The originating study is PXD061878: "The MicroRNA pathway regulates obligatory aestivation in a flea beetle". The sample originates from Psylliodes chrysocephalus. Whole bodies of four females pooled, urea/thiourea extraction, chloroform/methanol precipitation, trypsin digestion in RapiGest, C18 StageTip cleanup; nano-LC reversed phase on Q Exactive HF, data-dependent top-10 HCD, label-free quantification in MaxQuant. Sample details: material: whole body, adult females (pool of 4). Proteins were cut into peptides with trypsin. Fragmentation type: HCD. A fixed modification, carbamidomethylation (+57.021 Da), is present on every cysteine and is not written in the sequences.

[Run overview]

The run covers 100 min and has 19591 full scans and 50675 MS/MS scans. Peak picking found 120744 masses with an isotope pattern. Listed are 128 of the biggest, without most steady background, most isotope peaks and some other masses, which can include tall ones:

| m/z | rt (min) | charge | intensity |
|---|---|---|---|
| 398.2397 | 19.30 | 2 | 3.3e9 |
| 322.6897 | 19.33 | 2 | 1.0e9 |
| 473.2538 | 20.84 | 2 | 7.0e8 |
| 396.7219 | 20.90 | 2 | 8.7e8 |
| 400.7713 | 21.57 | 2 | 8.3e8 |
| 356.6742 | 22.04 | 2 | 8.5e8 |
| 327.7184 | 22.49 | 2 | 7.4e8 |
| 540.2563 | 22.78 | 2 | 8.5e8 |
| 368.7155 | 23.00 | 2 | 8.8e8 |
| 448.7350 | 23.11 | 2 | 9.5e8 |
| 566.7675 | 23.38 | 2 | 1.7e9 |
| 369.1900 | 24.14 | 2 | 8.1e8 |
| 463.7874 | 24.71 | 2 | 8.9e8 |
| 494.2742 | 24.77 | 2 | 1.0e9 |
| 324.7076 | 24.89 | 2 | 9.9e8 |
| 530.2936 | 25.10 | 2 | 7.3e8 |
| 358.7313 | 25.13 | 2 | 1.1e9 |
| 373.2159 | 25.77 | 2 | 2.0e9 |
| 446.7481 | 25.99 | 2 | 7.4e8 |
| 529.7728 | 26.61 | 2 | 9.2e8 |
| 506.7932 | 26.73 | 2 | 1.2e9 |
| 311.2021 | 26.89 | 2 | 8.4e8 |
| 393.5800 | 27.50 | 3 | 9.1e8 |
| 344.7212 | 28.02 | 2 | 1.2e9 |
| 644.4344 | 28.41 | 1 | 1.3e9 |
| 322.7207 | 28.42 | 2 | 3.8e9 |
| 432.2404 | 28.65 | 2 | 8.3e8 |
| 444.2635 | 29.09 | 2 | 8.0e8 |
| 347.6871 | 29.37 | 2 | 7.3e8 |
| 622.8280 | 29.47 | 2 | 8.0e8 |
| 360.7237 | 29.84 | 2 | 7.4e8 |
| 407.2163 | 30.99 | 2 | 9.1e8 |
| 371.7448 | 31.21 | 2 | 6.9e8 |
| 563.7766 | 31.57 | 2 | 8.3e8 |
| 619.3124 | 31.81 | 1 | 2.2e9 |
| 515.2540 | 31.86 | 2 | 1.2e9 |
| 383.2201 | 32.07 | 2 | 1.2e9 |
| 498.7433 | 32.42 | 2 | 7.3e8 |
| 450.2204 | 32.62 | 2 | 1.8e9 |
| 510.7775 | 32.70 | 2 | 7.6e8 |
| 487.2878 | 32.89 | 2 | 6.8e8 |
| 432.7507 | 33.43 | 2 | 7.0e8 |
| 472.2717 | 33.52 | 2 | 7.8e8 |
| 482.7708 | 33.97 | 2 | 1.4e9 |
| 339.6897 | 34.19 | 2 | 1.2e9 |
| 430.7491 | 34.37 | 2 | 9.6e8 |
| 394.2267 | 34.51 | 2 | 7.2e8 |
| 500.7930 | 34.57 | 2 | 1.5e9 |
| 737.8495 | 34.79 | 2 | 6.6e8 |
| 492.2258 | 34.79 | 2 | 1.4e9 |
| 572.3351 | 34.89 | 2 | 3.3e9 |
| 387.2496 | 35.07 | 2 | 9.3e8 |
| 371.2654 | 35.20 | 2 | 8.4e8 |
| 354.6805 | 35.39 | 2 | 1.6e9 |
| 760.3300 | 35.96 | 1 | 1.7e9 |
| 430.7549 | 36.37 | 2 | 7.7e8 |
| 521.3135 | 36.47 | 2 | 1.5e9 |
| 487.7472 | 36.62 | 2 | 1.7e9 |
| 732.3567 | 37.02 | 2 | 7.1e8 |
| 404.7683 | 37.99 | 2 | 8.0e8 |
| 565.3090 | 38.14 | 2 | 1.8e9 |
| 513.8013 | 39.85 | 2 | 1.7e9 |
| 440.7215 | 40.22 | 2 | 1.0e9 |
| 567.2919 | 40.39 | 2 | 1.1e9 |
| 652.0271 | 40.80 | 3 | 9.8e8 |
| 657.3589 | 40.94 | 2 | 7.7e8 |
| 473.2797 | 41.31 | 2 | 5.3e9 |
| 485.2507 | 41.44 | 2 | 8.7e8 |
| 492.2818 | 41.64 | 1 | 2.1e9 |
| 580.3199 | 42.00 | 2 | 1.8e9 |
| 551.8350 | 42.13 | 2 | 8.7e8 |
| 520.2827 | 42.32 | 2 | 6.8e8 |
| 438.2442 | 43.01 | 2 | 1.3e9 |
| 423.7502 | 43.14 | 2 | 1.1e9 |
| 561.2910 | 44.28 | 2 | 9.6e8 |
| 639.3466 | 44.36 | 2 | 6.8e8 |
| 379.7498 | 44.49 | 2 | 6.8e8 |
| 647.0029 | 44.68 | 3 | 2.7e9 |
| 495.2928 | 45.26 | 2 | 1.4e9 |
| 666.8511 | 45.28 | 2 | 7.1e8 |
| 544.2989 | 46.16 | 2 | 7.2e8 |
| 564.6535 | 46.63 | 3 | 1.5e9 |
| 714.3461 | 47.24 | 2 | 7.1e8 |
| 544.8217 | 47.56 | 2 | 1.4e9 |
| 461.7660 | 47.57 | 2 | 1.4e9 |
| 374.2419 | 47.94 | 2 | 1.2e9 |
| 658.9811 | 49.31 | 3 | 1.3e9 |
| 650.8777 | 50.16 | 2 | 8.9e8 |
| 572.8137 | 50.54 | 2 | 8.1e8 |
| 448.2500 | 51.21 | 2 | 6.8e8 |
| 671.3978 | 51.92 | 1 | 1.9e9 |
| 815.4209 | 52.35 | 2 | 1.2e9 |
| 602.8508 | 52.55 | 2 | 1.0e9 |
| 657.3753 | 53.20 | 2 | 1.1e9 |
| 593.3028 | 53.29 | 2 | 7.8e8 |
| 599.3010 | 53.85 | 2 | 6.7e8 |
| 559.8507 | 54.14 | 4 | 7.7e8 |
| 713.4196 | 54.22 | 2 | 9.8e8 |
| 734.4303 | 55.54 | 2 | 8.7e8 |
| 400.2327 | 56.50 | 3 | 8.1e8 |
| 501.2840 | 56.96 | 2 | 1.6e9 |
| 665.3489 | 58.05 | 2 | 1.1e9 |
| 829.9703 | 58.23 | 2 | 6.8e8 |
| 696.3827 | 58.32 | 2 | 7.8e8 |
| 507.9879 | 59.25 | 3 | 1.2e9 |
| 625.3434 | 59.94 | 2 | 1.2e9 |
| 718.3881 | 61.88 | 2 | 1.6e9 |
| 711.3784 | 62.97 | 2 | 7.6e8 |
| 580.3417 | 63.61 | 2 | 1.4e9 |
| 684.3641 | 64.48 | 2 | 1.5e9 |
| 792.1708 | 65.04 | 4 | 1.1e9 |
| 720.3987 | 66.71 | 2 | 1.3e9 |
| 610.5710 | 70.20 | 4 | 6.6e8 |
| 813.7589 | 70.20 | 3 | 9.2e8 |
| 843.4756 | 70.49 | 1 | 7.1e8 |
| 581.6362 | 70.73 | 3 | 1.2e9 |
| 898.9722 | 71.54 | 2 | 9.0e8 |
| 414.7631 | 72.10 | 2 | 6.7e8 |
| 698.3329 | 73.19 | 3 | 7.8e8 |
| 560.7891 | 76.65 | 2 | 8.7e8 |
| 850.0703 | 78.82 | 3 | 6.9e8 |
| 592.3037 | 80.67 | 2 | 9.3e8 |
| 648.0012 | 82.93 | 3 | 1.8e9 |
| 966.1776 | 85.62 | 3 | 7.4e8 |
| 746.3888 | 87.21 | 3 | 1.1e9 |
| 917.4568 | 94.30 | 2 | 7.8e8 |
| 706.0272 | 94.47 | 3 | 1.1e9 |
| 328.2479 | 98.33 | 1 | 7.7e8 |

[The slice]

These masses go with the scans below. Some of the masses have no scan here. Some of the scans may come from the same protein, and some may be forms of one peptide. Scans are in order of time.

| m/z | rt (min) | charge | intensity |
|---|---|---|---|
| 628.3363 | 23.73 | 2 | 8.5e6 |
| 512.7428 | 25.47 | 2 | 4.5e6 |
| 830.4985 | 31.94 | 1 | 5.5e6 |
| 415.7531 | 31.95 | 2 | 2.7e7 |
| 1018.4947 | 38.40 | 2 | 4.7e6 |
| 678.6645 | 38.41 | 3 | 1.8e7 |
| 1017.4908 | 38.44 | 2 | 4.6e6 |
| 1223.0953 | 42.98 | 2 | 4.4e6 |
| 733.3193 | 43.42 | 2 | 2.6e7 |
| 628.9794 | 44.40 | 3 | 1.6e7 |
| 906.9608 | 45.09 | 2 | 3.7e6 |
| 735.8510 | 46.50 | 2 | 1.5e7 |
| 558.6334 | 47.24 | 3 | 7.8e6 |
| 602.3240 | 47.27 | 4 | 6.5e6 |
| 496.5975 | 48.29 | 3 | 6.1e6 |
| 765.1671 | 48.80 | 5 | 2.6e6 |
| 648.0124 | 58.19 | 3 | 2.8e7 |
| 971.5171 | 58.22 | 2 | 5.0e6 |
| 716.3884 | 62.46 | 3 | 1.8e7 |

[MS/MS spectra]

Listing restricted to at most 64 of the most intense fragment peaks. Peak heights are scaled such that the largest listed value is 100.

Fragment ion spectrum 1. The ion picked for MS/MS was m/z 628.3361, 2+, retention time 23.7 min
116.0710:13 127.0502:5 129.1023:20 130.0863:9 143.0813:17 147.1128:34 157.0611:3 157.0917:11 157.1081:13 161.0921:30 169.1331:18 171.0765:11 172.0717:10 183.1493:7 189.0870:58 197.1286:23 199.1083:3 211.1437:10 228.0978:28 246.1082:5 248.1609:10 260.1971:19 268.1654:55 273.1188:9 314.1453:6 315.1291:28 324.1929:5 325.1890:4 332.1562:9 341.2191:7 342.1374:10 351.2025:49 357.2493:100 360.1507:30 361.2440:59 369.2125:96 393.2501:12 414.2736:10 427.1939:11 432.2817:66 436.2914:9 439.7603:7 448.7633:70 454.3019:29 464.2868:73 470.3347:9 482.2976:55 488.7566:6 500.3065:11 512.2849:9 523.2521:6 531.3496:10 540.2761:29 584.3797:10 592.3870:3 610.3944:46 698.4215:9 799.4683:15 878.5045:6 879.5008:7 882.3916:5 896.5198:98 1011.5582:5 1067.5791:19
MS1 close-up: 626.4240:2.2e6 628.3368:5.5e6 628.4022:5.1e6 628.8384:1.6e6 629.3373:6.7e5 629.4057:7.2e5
Top candidate: STGNPTNNIPIK
Probability: 99%
Protein: endo-polygalacturonase (PSYICH_LOCUS1998, A0A9P0CI89)
Interpreted peaks: 129.1023: y1-H2O; 130.0863: y1-NH3; 147.1128: y1; 161.0921: a2; 171.0765: b2-H2O; 172.0717: internal-GN; 183.1493: internal-IP-CO; 189.0870: b2; 199.1083: internal-PT; 211.1437: internal-IP; 228.0978: b3-H2O; 246.1082: b3; 260.1971: y2; 273.1188: internal-TGN; 325.1890: internal-NIP; 332.1562: a4; 342.1374: b4-H2O; 357.2493: y3; 360.1507: b4; 427.1939: internal-NPTN; 439.7603: y8-H2O²⁺; 448.7633: y8²⁺; 470.3347: y4; 540.2761: internal-PTNNI; 584.3797: y5; 698.4215: y6; 799.4683: y7; 878.5045: y8-H2O; 879.5008: y8-NH3; 882.3916: b9-NH3; 896.5198: y8; 1067.5791: y10

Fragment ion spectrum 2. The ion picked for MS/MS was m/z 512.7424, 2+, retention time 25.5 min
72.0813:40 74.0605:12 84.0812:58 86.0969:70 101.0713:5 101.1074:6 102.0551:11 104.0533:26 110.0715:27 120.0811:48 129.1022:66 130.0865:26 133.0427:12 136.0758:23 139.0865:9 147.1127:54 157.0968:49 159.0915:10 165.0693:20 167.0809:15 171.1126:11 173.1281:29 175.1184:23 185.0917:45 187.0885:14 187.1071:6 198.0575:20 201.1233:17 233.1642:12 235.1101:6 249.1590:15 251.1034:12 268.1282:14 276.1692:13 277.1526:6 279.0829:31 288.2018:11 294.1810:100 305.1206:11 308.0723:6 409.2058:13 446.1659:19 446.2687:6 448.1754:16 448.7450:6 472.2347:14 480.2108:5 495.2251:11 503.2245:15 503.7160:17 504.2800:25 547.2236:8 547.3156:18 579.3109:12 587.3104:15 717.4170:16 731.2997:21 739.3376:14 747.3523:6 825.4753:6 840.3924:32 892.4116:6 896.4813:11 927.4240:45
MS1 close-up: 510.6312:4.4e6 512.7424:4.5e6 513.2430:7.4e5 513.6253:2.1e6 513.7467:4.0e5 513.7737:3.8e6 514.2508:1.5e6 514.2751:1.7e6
Top candidate: PSTCGLDFK
Probability: 99%
Protein: Aspartate aminotransferase (PSYICH_LOCUS13423, A0A9P0D3T5)
Interpreted peaks: 74.0605: imm. T; 84.0812: imm. K-NH3; 86.0969: imm. L/I; 101.1074: imm. K; 120.0811: imm. F; 129.1022: y1-H2O; 130.0865: y1-NH3; 133.0427: imm. C(cam); 147.1127: y1; 157.0968: a2; 167.0809: b2-H2O; 171.1126: internal-GL; 185.0917: b2; 268.1282: b3-H2O; 276.1692: y2-H2O; 277.1526: y2-NH3; 294.1810: y2; 409.2058: y3; 446.1659: b4; 504.2800: y4-H2O; 579.3109: y5; 731.2997: b7; 739.3376: y6; 840.3924: y7; 927.4240: y8

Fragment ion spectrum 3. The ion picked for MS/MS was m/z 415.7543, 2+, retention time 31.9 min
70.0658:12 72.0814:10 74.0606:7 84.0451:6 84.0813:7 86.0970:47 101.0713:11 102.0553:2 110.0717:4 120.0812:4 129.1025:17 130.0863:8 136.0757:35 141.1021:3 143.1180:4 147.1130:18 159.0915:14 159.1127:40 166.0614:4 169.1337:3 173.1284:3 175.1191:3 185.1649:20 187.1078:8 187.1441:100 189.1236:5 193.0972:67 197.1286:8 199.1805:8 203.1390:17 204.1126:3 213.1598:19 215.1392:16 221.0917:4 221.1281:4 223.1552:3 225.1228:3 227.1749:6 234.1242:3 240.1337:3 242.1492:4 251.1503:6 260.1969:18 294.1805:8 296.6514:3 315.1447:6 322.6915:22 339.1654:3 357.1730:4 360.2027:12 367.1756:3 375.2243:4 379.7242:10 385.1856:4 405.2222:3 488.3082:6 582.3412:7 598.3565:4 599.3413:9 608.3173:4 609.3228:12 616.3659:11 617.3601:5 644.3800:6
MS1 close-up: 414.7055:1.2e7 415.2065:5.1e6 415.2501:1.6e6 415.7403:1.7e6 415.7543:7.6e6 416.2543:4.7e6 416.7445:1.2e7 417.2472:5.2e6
Top candidate: TLQLDLK
Probability: 99%
Protein: endo-polygalacturonase (PSYICH_LOCUS1998, A0A9P0CI89)
Interpreted peaks: 74.0606: a1; 84.0451: imm. Q-NH3; 84.0813: imm. K-NH3; 86.0970: imm. L/I; 101.0713: imm. Q; 129.1025: y1-H2O; 130.0863: y1-NH3; 147.1130: y1; 187.1441: a2; 197.1286: b2-H2O; 215.1392: b2; 260.1969: y2; 375.2243: y3; 488.3082: y4; 598.3565: y5-H2O; 599.3413: y5-NH3; 616.3659: y5

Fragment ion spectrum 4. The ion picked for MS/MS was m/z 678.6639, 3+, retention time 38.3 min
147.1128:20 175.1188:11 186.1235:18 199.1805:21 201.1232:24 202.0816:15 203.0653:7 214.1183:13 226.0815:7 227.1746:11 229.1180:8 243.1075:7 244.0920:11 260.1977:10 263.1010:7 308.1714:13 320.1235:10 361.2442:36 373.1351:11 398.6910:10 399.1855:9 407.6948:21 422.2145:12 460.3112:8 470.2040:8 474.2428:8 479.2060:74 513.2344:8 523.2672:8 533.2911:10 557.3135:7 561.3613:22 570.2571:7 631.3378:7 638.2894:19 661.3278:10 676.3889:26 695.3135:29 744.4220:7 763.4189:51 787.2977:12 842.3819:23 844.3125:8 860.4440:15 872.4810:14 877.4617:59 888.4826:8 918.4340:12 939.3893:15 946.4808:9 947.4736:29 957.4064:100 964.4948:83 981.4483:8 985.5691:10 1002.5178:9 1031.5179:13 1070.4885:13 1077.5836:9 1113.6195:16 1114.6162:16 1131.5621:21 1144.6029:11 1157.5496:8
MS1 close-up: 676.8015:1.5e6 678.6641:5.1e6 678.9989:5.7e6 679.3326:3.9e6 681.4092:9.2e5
Top candidate: LGHNTDGFDLSNSDTVTIK
Probability: 99%
Protein: endo-polygalacturonase (PSYICH_LOCUS1998, A0A9P0CI89)
Interpreted peaks: 147.1128: y1; 201.1232: internal-LS; 202.0816: internal-SN; 203.0653: internal-SD; 229.1180: internal-DL; 260.1977: y2; 263.1010: internal-FD; 308.1714: b3; 320.1235: internal-DGF; 361.2442: y3; 422.2145: b4; 460.3112: y4; 470.2040: b9-H2O²⁺; 474.2428: y9-NH3²⁺; 479.2060: b9²⁺; 523.2672: b5; 561.3613: y5; 570.2571: b11-H2O²⁺; 638.2894: b6; 676.3889: y6; 695.3135: b7; 763.4189: y7; 842.3819: b8; 860.4440: y8-NH3; 877.4617: y8; 939.3893: b9-H2O; 946.4808: y9-H2O; 947.4736: y9-NH3; 957.4064: b9; 964.4948: y9; 1070.4885: b10; 1077.5836: y10

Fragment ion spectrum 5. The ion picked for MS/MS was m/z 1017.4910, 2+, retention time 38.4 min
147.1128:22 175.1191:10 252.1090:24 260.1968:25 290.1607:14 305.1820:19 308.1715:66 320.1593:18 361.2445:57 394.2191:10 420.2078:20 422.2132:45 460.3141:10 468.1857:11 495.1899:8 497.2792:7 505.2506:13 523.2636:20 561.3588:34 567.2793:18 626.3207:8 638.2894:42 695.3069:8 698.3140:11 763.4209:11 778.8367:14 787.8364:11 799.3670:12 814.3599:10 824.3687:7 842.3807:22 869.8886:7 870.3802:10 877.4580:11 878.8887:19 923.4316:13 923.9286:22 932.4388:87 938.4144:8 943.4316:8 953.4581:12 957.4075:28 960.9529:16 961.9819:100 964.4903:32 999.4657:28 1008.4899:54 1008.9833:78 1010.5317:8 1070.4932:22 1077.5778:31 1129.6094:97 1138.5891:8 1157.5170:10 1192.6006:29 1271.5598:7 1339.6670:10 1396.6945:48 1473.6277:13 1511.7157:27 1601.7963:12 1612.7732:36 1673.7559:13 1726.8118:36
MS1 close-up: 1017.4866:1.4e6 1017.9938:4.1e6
Same neutral mass as scan 4, in a different charge state and at about the same time. Shared peaks include that scan's y2, y3, y4, y5, y7, y8, y9 and y10.
Top candidate: LGHNTDGFDLSNSDTVTIK
Probability: 99%
Protein: endo-polygalacturonase (PSYICH_LOCUS1998, A0A9P0CI89)
Interpreted peaks: 147.1128: y1; 252.1090: internal-HN; 260.1968: y2; 290.1607: b3-H2O; 308.1715: b3; 361.2445: y3; 394.2191: a4; 422.2132: b4; 460.3141: y4; 468.1857: internal-HNTD; 505.2506: b5-H2O; 523.2636: b5; 561.3588: y5; 638.2894: b6; 695.3069: b7; 763.4209: y7; 778.8367: b15-H2O²⁺; 787.8364: b15²⁺; 824.3687: b8-H2O; 842.3807: b8; 877.4580: y8; 878.8887: b17-H2O²⁺; 923.4316: y17-H2O²⁺; 923.9286: y17-NH3²⁺; 932.4388: y17²⁺; 957.4075: b9; 960.9529: y18²⁺; 964.4903: y9; 1008.4899: prec-H2O²⁺; 1008.9833: prec-NH3²⁺; 1070.4932: b10; 1077.5778: y10; 1157.5170: b11; 1192.6006: y11; 1271.5598: b12; 1339.6670: y12; 1396.6945: y13; 1473.6277: b14; 1511.7157: y14; 1612.7732: y15; 1673.7559: b16; 1726.8118: y16

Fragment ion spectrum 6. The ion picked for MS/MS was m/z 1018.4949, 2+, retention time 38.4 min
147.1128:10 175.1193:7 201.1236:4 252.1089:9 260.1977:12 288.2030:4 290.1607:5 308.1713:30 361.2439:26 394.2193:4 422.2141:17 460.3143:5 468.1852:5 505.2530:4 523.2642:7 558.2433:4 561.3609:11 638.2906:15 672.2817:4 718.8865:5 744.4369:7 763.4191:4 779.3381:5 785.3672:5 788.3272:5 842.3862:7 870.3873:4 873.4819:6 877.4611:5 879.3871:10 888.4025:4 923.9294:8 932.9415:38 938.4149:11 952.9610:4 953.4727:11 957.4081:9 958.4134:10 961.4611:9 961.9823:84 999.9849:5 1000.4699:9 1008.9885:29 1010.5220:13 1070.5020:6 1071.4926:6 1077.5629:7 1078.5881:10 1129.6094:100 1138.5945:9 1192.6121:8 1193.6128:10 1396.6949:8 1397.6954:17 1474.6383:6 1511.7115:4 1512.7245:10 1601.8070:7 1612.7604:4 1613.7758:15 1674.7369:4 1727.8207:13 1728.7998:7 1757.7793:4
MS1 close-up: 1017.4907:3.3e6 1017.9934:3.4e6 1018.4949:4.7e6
Top candidate: LGHNTDGFDLSNSDTVTIK with an M+2 precursor
Probability: 99%
Protein: endo-polygalacturonase (PSYICH_LOCUS1998, A0A9P0CI89)
Interpreted peaks: 147.1128: y1; 260.1977: y2; 290.1607: b3-H2O; 308.1713: b3; 361.2439: y3; 394.2193: a4; 422.2141: b4; 460.3143: y4; 468.1852: internal-HNTD; 505.2530: b5-H2O; 523.2642: b5; 561.3609: y5; 638.2906: b6; 763.4191: y7; 842.3862: b8; 877.4611: y8; 879.3871: b17-NH3²⁺; 923.9294: y17-NH3²⁺; 957.4081: b9; 958.4134: b9 13C; 1008.9885: prec-NH3²⁺; 1070.5020: b10; 1192.6121: y11; 1193.6128: y11 13C; 1396.6949: y13; 1397.6954: y13 13C; 1511.7115: y14; 1512.7245: y14 13C; 1612.7604: y15; 1613.7758: y15 13C; 1757.7793: b17-NH3

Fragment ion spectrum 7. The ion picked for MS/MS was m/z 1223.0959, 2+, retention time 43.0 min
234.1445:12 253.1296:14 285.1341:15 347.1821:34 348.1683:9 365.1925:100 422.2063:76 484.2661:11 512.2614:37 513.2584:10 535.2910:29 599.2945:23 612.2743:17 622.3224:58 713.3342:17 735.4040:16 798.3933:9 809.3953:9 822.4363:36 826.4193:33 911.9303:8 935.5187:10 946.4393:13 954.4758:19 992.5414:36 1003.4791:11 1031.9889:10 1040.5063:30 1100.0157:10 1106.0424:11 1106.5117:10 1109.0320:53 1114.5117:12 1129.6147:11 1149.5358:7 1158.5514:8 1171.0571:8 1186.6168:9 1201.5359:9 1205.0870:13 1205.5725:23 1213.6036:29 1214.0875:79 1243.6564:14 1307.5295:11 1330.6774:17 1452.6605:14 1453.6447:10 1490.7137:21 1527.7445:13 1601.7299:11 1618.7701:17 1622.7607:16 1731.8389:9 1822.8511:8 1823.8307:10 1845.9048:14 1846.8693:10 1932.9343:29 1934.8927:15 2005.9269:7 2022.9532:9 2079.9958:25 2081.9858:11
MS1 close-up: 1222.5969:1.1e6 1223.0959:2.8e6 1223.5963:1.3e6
Top candidate: NLHFSNLQCSGGHGLSLSIGMSK with an M+1 precursor
Probability: 99%
Protein: endo-polygalacturonase (PSYICH_LOCUS1998, A0A9P0CI89)
Interpreted peaks: 234.1445: y2; 285.1341: internal-HF; 347.1821: b3-H2O; 348.1683: b3-NH3; 365.1925: b3; 422.2063: y4; 484.2661: a4; 512.2614: b4; 535.2910: y5; 599.2945: b5; 622.3224: y6; 713.3342: b6; 735.4040: y7; 809.3953: b7-NH3; 822.4363: y8; 826.4193: b7; 911.9303: b17²⁺; 935.5187: y9; 946.4393: b18-H2O²⁺; 954.4758: b8; 992.5414: y10; 1003.4791: b19-NH3²⁺; 1031.9889: b20-NH3²⁺; 1040.5063: b20²⁺; 1100.0157: y21-H2O²⁺; 1106.0424: b21²⁺; 1109.0320: y21²⁺; 1114.5117: b9; 1129.6147: y11; 1149.5358: b22²⁺; 1186.6168: y12; 1201.5359: b10; 1213.6036: prec-H2O²⁺; 1214.0875: prec-NH3²⁺; 1243.6564: y13; 1330.6774: y14; 1452.6605: b13; 1490.7137: y15; 1601.7299: y16-NH3; 1618.7701: y16; 1622.7607: b15; 1731.8389: y17; 1822.8511: b17; 1845.9048: y18; 1932.9343: y19; 2005.9269: b19-NH3; 2022.9532: b19; 2079.9958: b20

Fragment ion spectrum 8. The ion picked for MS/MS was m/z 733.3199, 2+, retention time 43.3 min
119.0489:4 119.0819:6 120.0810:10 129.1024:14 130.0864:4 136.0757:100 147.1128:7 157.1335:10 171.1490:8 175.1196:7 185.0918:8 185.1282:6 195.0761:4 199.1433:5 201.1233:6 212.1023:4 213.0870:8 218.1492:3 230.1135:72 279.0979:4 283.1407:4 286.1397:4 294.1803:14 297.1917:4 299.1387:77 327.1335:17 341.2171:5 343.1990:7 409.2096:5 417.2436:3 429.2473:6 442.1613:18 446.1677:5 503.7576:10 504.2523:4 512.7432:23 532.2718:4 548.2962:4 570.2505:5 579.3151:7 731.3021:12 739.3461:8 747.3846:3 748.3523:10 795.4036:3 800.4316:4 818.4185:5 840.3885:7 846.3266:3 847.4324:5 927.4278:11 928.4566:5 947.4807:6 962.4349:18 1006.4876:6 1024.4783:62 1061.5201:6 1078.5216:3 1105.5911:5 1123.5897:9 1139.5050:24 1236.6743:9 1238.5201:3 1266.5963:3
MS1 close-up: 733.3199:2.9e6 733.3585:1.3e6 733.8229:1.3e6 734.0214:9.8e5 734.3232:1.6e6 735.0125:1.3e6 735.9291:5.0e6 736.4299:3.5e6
Relative to scan 2, the neutral mass is about 441.15 Da heavier. Shared peaks include that scan's y1, y2, y3, y5, y6, y7 and y8.
Top candidate: YYDPSTCGLDFK
Probability: 99%
Protein: Aspartate aminotransferase (PSYICH_LOCUS13423, A0A9P0D3T5)
Interpreted peaks: 120.0810: imm. F; 129.1024: y1-H2O; 130.0864: y1-NH3; 136.0757: imm. Y; 147.1128: y1; 185.0918: internal-PS; 213.0870: internal-DP; 279.0979: internal-YD; 286.1397: internal-PST; 294.1803: y2; 299.1387: a2; 327.1335: b2; 409.2096: y3; 442.1613: b3; 446.1677: internal-PSTC; 512.7432: y9²⁺; 570.2505: y10²⁺; 579.3151: y5; 739.3461: y6; 840.3885: y7; 927.4278: y8; 1024.4783: y9; 1139.5050: y10

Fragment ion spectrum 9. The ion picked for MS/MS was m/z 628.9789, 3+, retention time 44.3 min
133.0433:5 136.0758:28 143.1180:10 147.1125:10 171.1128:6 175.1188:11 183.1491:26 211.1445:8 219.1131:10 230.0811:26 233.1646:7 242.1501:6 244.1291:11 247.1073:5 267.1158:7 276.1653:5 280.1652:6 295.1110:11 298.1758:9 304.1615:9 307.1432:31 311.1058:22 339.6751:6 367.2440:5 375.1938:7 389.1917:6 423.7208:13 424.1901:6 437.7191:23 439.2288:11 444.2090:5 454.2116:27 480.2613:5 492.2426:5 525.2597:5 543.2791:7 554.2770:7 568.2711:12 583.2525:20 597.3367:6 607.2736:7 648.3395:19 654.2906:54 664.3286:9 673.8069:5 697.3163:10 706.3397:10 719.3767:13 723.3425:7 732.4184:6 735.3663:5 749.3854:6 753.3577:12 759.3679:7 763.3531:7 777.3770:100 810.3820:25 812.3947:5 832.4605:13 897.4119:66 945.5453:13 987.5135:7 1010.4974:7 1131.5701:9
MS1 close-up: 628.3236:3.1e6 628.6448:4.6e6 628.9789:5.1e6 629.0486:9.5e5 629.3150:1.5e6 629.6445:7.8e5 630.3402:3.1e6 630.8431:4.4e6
Top candidate: GLDKEYAPISGVAEFCK with an M+1 precursor
Probability: 99%
Protein: Aspartate aminotransferase (PSYICH_LOCUS13423, A0A9P0D3T5)
Interpreted peaks: 133.0433: imm. C(cam); 136.0758: imm. Y; 143.1180: a2; 147.1125: y1; 171.1128: b2; 183.1491: internal-PI-CO; 211.1445: internal-PI; 244.1291: internal-DK; 280.1652: internal-PIS-H2O; 298.1758: internal-PIS; 307.1432: y2; 389.1917: b7²⁺; 437.7191: b8²⁺; 454.2116: y3; 492.2426: internal-KEYA; 543.2791: b5; 554.2770: y10²⁺; 583.2525: y4; 654.2906: y5; 706.3397: b6; 749.3854: a7; 753.3577: y6; 759.3679: b7-H2O; 777.3770: b7; 810.3820: y7; 897.4119: y8; 987.5135: b9; 1010.4974: y9; 1131.5701: b11

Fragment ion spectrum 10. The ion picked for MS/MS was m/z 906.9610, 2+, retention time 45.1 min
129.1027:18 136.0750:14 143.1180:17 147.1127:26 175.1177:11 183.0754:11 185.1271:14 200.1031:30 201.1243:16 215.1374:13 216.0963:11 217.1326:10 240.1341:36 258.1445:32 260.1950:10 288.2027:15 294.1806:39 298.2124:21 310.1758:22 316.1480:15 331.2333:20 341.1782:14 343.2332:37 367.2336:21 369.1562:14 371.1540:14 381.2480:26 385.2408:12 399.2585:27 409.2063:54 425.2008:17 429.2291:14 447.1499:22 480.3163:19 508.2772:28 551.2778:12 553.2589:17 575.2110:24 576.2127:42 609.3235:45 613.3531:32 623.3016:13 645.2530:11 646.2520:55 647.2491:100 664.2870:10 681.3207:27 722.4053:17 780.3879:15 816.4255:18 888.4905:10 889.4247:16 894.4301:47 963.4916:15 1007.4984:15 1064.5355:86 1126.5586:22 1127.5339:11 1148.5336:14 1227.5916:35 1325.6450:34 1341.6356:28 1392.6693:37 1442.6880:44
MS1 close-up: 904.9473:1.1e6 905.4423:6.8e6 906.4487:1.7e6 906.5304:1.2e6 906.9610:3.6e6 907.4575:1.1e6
Top candidate: LSGITNYGINVQQDYK
Probability: 99%
Protein: endo-polygalacturonase (PSYICH_LOCUS1998, A0A9P0CI89)
Interpreted peaks: 129.1027: y1-H2O; 136.0750: imm. Y; 147.1127: y1; 201.1243: b2; 240.1341: b3-H2O; 258.1445: b3; 310.1758: y2; 425.2008: y3; 553.2589: y4; 664.2870: y5-NH3; 681.3207: y5; 780.3879: y6; 894.4301: y7; 1064.5355: y9; 1227.5916: y10; 1341.6356: y11; 1442.6880: y12

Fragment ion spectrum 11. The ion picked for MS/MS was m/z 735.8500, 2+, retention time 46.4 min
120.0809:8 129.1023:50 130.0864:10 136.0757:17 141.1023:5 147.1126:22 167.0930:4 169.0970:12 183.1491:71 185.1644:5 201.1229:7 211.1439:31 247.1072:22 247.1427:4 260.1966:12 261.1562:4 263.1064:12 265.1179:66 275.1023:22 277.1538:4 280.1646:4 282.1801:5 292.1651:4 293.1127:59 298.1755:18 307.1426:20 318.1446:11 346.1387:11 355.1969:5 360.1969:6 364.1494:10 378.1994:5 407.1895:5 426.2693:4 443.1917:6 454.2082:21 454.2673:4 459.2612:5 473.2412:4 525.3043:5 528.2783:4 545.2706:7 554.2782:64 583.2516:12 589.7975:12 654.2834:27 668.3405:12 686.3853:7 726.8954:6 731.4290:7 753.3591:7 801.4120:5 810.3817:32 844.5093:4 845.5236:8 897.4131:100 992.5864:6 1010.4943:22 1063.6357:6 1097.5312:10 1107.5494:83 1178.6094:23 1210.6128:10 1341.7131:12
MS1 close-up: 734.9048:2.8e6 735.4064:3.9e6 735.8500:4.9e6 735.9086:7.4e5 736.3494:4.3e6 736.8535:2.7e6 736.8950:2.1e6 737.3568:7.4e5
Top candidate: EYAPISGVAEFCK
Probability: 99%
Protein: Aspartate aminotransferase (PSYICH_LOCUS13423, A0A9P0D3T5)
Interpreted peaks: 120.0809: imm. F; 129.1023: y1-H2O; 130.0864: y1-NH3; 136.0757: imm. Y; 141.1023: internal-AP-CO; 147.1126: y1; 169.0970: internal-AP; 183.1491: internal-PI-CO; 201.1229: internal-IS; 211.1439: internal-PI; 265.1179: a2; 275.1023: b2-H2O; 280.1646: internal-PIS-H2O; 282.1801: internal-API; 293.1127: b2; 298.1755: internal-PIS; 307.1426: y2; 346.1387: b3-H2O; 355.1969: internal-PISG; 364.1494: b3; 443.1917: b4-H2O; 454.2082: y3; 454.2673: internal-PISGV; 525.3043: internal-PISGVA; 545.2706: y10-H2O²⁺; 554.2782: y10²⁺; 583.2516: y4; 589.7975: y11²⁺; 753.3591: y6; 810.3817: y7; 897.4131: y8; 1010.4943: y9; 1107.5494: y10

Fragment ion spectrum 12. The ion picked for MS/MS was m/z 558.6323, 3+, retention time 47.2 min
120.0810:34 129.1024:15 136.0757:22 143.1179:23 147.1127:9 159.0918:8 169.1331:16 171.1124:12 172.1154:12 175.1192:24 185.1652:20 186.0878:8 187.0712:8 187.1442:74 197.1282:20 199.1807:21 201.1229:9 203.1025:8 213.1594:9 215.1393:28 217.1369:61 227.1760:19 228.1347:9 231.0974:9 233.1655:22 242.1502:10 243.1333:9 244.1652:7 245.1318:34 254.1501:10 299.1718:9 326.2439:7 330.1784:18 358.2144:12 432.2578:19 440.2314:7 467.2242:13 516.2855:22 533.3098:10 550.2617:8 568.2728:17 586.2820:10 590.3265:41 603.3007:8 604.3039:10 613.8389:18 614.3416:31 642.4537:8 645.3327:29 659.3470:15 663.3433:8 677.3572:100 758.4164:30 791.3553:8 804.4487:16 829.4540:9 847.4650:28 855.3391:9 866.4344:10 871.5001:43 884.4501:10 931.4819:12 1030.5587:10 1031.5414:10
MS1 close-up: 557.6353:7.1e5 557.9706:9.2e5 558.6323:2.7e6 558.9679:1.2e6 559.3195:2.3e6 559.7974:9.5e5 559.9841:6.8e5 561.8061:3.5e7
Top candidate: EGLNATIQGISGTGSLR
Probability: 99%
Protein: Aspartate aminotransferase (PSYICH_LOCUS13423, A0A9P0D3T5)
Interpreted peaks: 175.1192: y1; 187.0712: b2; 299.1718: internal-LNA; 330.1784: y7-H2O²⁺; 432.2578: y4; 467.2242: b5-H2O; 533.3098: y5; 568.2728: b6-H2O; 586.2820: b6; 590.3265: y6; 659.3470: y7-H2O; 677.3572: y7; 829.4540: y9-H2O; 847.4650: y9; 866.4344: b9-H2O; 884.4501: b9

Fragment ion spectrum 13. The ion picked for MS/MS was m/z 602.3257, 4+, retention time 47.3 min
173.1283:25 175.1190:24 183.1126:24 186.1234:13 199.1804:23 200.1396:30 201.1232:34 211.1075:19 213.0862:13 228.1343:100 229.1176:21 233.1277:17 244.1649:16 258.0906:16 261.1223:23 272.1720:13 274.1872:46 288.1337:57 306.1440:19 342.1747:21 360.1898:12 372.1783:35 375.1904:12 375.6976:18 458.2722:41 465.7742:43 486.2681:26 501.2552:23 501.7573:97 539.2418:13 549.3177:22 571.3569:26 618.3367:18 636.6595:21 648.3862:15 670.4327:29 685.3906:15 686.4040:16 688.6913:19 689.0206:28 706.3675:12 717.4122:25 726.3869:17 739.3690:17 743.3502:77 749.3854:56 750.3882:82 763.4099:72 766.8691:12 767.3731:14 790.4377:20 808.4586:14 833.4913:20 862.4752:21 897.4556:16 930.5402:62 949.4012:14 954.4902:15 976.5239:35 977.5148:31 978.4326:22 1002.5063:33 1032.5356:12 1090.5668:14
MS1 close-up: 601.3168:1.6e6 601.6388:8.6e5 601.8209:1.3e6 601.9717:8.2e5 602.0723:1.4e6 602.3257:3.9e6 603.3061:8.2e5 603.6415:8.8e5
Top candidate: INLGVGAYRDDN[Deamidated]GKPYVLPSVR with an M+2 precursor
Probability: 80%
Other possibilities: INLGVGAYRDDNGKPYVLPSVR with an M+3 precursor (10%)
Either deamidation, or the instrument picked a heavier isotope.
Protein: Aspartate aminotransferase (PSYICH_LOCUS13423, A0A9P0D3T5)
Interpreted peaks, taking the likeliest candidate: 175.1190: y1; 200.1396: a2; 211.1075: b2-NH3; 228.1343: b2; 274.1872: y2; 360.1898: internal-PYV; 458.2722: y4; 465.7742: y8²⁺; 571.3569: y5; 636.6595: y17³⁺; 670.4327: y6; 688.6913: y19³⁺; 689.0206: y19³⁺ 13C; 726.3869: y20³⁺; 833.4913: y7; 930.5402: y8; 954.4902: y17²⁺; 1032.5356: y19²⁺

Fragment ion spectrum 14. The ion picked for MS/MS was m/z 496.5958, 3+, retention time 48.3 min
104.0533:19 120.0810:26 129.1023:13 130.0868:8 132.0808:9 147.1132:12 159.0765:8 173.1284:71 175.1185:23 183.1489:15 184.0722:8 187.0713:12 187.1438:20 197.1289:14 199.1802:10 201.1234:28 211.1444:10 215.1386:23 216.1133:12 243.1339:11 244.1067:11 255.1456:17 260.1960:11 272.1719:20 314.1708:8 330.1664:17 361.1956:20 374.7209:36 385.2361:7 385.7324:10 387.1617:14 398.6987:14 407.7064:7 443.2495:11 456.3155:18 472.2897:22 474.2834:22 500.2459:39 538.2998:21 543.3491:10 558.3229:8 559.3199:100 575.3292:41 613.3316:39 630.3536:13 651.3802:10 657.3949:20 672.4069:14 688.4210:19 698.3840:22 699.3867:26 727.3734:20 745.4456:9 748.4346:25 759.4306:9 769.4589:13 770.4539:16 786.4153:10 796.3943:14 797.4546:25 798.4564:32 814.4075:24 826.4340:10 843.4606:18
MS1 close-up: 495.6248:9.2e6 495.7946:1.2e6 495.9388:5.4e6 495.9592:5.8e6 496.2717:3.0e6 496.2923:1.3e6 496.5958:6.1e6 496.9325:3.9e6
Top candidate: SIELAMGENSPVLK
Probability: 99%
Protein: Aspartate aminotransferase (PSYICH_LOCUS13423, A0A9P0D3T5)
Interpreted peaks: 104.0533: imm. M; 129.1023: y1-H2O; 130.0868: y1-NH3; 147.1132: y1; 173.1284: a2; 201.1234: b2; 260.1960: y2; 314.1708: internal-ELA; 330.1664: b3; 443.2495: b4; 456.3155: y4; 543.3491: y5; 657.3949: y6; 826.4340: y8-NH3; 843.4606: y8
Likely co-fragmented peptide: RDDLLNSLSSIPR, charge 3, m/z 495.94; its peaks: 175.1185: y1; 272.1719: y2; 387.1617: b3; 472.2897: y4; 500.2459: b4; 559.3199: y5; 613.3316: b5; 672.4069: y6; 727.3734: b6; 814.4075: b7

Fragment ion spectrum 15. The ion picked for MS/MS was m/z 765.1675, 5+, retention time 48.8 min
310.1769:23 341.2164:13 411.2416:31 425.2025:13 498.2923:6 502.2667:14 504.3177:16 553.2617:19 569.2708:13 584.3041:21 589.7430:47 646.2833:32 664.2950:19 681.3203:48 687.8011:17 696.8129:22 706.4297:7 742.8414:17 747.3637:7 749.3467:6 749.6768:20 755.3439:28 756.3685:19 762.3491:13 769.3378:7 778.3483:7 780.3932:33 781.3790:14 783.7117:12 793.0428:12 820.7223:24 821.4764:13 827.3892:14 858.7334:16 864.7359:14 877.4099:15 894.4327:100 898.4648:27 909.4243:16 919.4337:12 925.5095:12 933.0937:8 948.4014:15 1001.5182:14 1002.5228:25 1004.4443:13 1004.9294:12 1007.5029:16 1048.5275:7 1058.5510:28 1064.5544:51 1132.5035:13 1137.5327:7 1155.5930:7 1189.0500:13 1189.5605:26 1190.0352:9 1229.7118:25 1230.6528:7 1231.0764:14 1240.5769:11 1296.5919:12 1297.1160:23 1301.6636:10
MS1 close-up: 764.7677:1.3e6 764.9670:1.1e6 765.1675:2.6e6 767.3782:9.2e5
Top candidate: THSDAGHGSVNDITYSNIHLSGITNYGINVQQDYK with an M+3 precursor
Probability: 65%
Other possibilities: THSDAGHGSVNDITYSN[Deamidated]IHLSGITNYGINVQQDYK with an M+2 precursor (20%); other (15%)
Either deamidation, or the instrument picked a heavier isotope.
Protein: endo-polygalacturonase (PSYICH_LOCUS1998, A0A9P0CI89)
Interpreted peaks, taking the likeliest candidate: 310.1769: y2; 425.2025: y3; 553.2617: y4; 589.7430: b12²⁺; 646.2833: b13²⁺; 664.2950: y5-NH3; 681.3203: y5; 687.8011: b14-H2O²⁺; 696.8129: b14²⁺; 755.3439: b22³⁺; 769.3378: b15-H2O²⁺; 778.3483: b15²⁺; 780.3932: y6; 793.0428: b23³⁺; 864.7359: b25³⁺; 877.4099: y7-NH3; 894.4327: y7; 1007.5029: y8; 1064.5544: y9; 1132.5035: b22²⁺; 1189.0500: b23²⁺; 1189.5605: b23²⁺ 13C; 1231.0764: b24-NH3²⁺; 1296.5919: b25²⁺

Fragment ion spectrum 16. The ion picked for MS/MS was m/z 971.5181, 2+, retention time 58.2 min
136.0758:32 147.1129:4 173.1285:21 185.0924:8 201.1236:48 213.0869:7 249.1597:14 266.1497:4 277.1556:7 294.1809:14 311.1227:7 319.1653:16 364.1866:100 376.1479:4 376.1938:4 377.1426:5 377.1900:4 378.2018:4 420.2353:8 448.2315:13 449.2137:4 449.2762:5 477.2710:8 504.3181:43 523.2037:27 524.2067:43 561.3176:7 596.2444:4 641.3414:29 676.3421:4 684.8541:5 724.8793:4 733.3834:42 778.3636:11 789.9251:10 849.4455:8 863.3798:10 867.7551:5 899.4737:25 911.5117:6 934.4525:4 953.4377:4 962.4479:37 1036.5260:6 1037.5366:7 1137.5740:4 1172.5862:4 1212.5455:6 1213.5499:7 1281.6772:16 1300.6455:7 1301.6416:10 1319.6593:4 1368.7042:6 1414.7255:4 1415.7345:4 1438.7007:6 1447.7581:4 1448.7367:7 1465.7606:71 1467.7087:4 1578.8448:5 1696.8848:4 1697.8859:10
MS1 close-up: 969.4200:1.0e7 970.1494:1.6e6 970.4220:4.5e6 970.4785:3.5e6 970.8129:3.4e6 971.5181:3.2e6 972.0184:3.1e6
Top candidate: TVYLPSPSWGNHVPIFK
Probability: 99%
Protein: Aspartate aminotransferase (PSYICH_LOCUS13423, A0A9P0D3T5)
Interpreted peaks: 136.0758: imm. Y; 147.1129: y1; 173.1285: a2; 185.0924: internal-PS; 201.1236: b2; 277.1556: y2-NH3; 294.1809: y2; 364.1866: b3; 448.2315: internal-NHVP; 449.2762: a4; 477.2710: b4; 504.3181: y4; 641.3414: y11²⁺; 676.3421: y12-NH3²⁺; 684.8541: y12²⁺; 733.3834: y13²⁺; 789.9251: y14²⁺; 911.5117: y8; 1281.6772: y11; 1368.7042: y12; 1438.7007: b13; 1447.7581: y13-H2O; 1448.7367: y13-NH3; 1465.7606: y13; 1578.8448: y14

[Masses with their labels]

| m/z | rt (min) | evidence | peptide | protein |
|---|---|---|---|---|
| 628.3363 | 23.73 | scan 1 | STGNPTNNIPIK | endo-polygalacturonase (A0A9P0CI89) |
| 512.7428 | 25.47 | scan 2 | PSTCGLDFK | Aspartate aminotransferase (A0A9P0D3T5) |
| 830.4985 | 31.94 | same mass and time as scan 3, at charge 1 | TLQLDLK | endo-polygalacturonase (A0A9P0CI89) |
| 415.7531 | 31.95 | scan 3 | TLQLDLK | endo-polygalacturonase (A0A9P0CI89) |
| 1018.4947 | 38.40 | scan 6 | LGHNTDGFDLSNSDTVTIK with an M+2 precursor | endo-polygalacturonase (A0A9P0CI89) |
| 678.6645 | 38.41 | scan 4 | LGHNTDGFDLSNSDTVTIK | endo-polygalacturonase (A0A9P0CI89) |
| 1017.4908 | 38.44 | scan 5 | LGHNTDGFDLSNSDTVTIK | endo-polygalacturonase (A0A9P0CI89) |
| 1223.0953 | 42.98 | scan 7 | NLHFSNLQCSGGHGLSLSIGMSK with an M+1 precursor | endo-polygalacturonase (A0A9P0CI89) |
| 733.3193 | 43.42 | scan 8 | YYDPSTCGLDFK | Aspartate aminotransferase (A0A9P0D3T5) |
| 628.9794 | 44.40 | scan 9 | GLDKEYAPISGVAEFCK with an M+1 precursor | Aspartate aminotransferase (A0A9P0D3T5) |
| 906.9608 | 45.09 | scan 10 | LSGITNYGINVQQDYK | endo-polygalacturonase (A0A9P0CI89) |
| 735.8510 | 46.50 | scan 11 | EYAPISGVAEFCK | Aspartate aminotransferase (A0A9P0D3T5) |
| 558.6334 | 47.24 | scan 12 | EGLNATIQGISGTGSLR | Aspartate aminotransferase (A0A9P0D3T5) |
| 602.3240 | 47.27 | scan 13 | INLGVGAYRDDN[Deamidated]GKPYVLPSVR with an M+2 precursor (uncertain) | Aspartate aminotransferase (A0A9P0D3T5) |
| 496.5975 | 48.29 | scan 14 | SIELAMGENSPVLK | Aspartate aminotransferase (A0A9P0D3T5) |
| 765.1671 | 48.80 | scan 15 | THSDAGHGSVNDITYSNIHLSGITNYGINVQQDYK with an M+3 precursor (uncertain) | endo-polygalacturonase (A0A9P0CI89) |
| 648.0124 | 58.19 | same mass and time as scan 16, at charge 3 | TVYLPSPSWGNHVPIFK | Aspartate aminotransferase (A0A9P0D3T5) |
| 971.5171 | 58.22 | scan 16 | TVYLPSPSWGNHVPIFK | Aspartate aminotransferase (A0A9P0D3T5) |
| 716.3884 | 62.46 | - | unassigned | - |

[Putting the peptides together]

- Scans 1, 3, 4, 5, 6, 7, 10 and 15: 6 peptides of endo-polygalacturonase (PSYICH_LOCUS1998, A0A9P0CI89). These scans cover residues 61-67, 178-196, 214-236, 265-299 and 303-314 of its 463 residues.
- Scans 2, 8, 9, 11, 12, 13, 14 and 16: 8 peptides of Aspartate aminotransferase (PSYICH_LOCUS13423, A0A9P0D3T5). These scans cover residues 54-75, 85-101, 103-133, 148-164 and 175-186 of its 424 residues.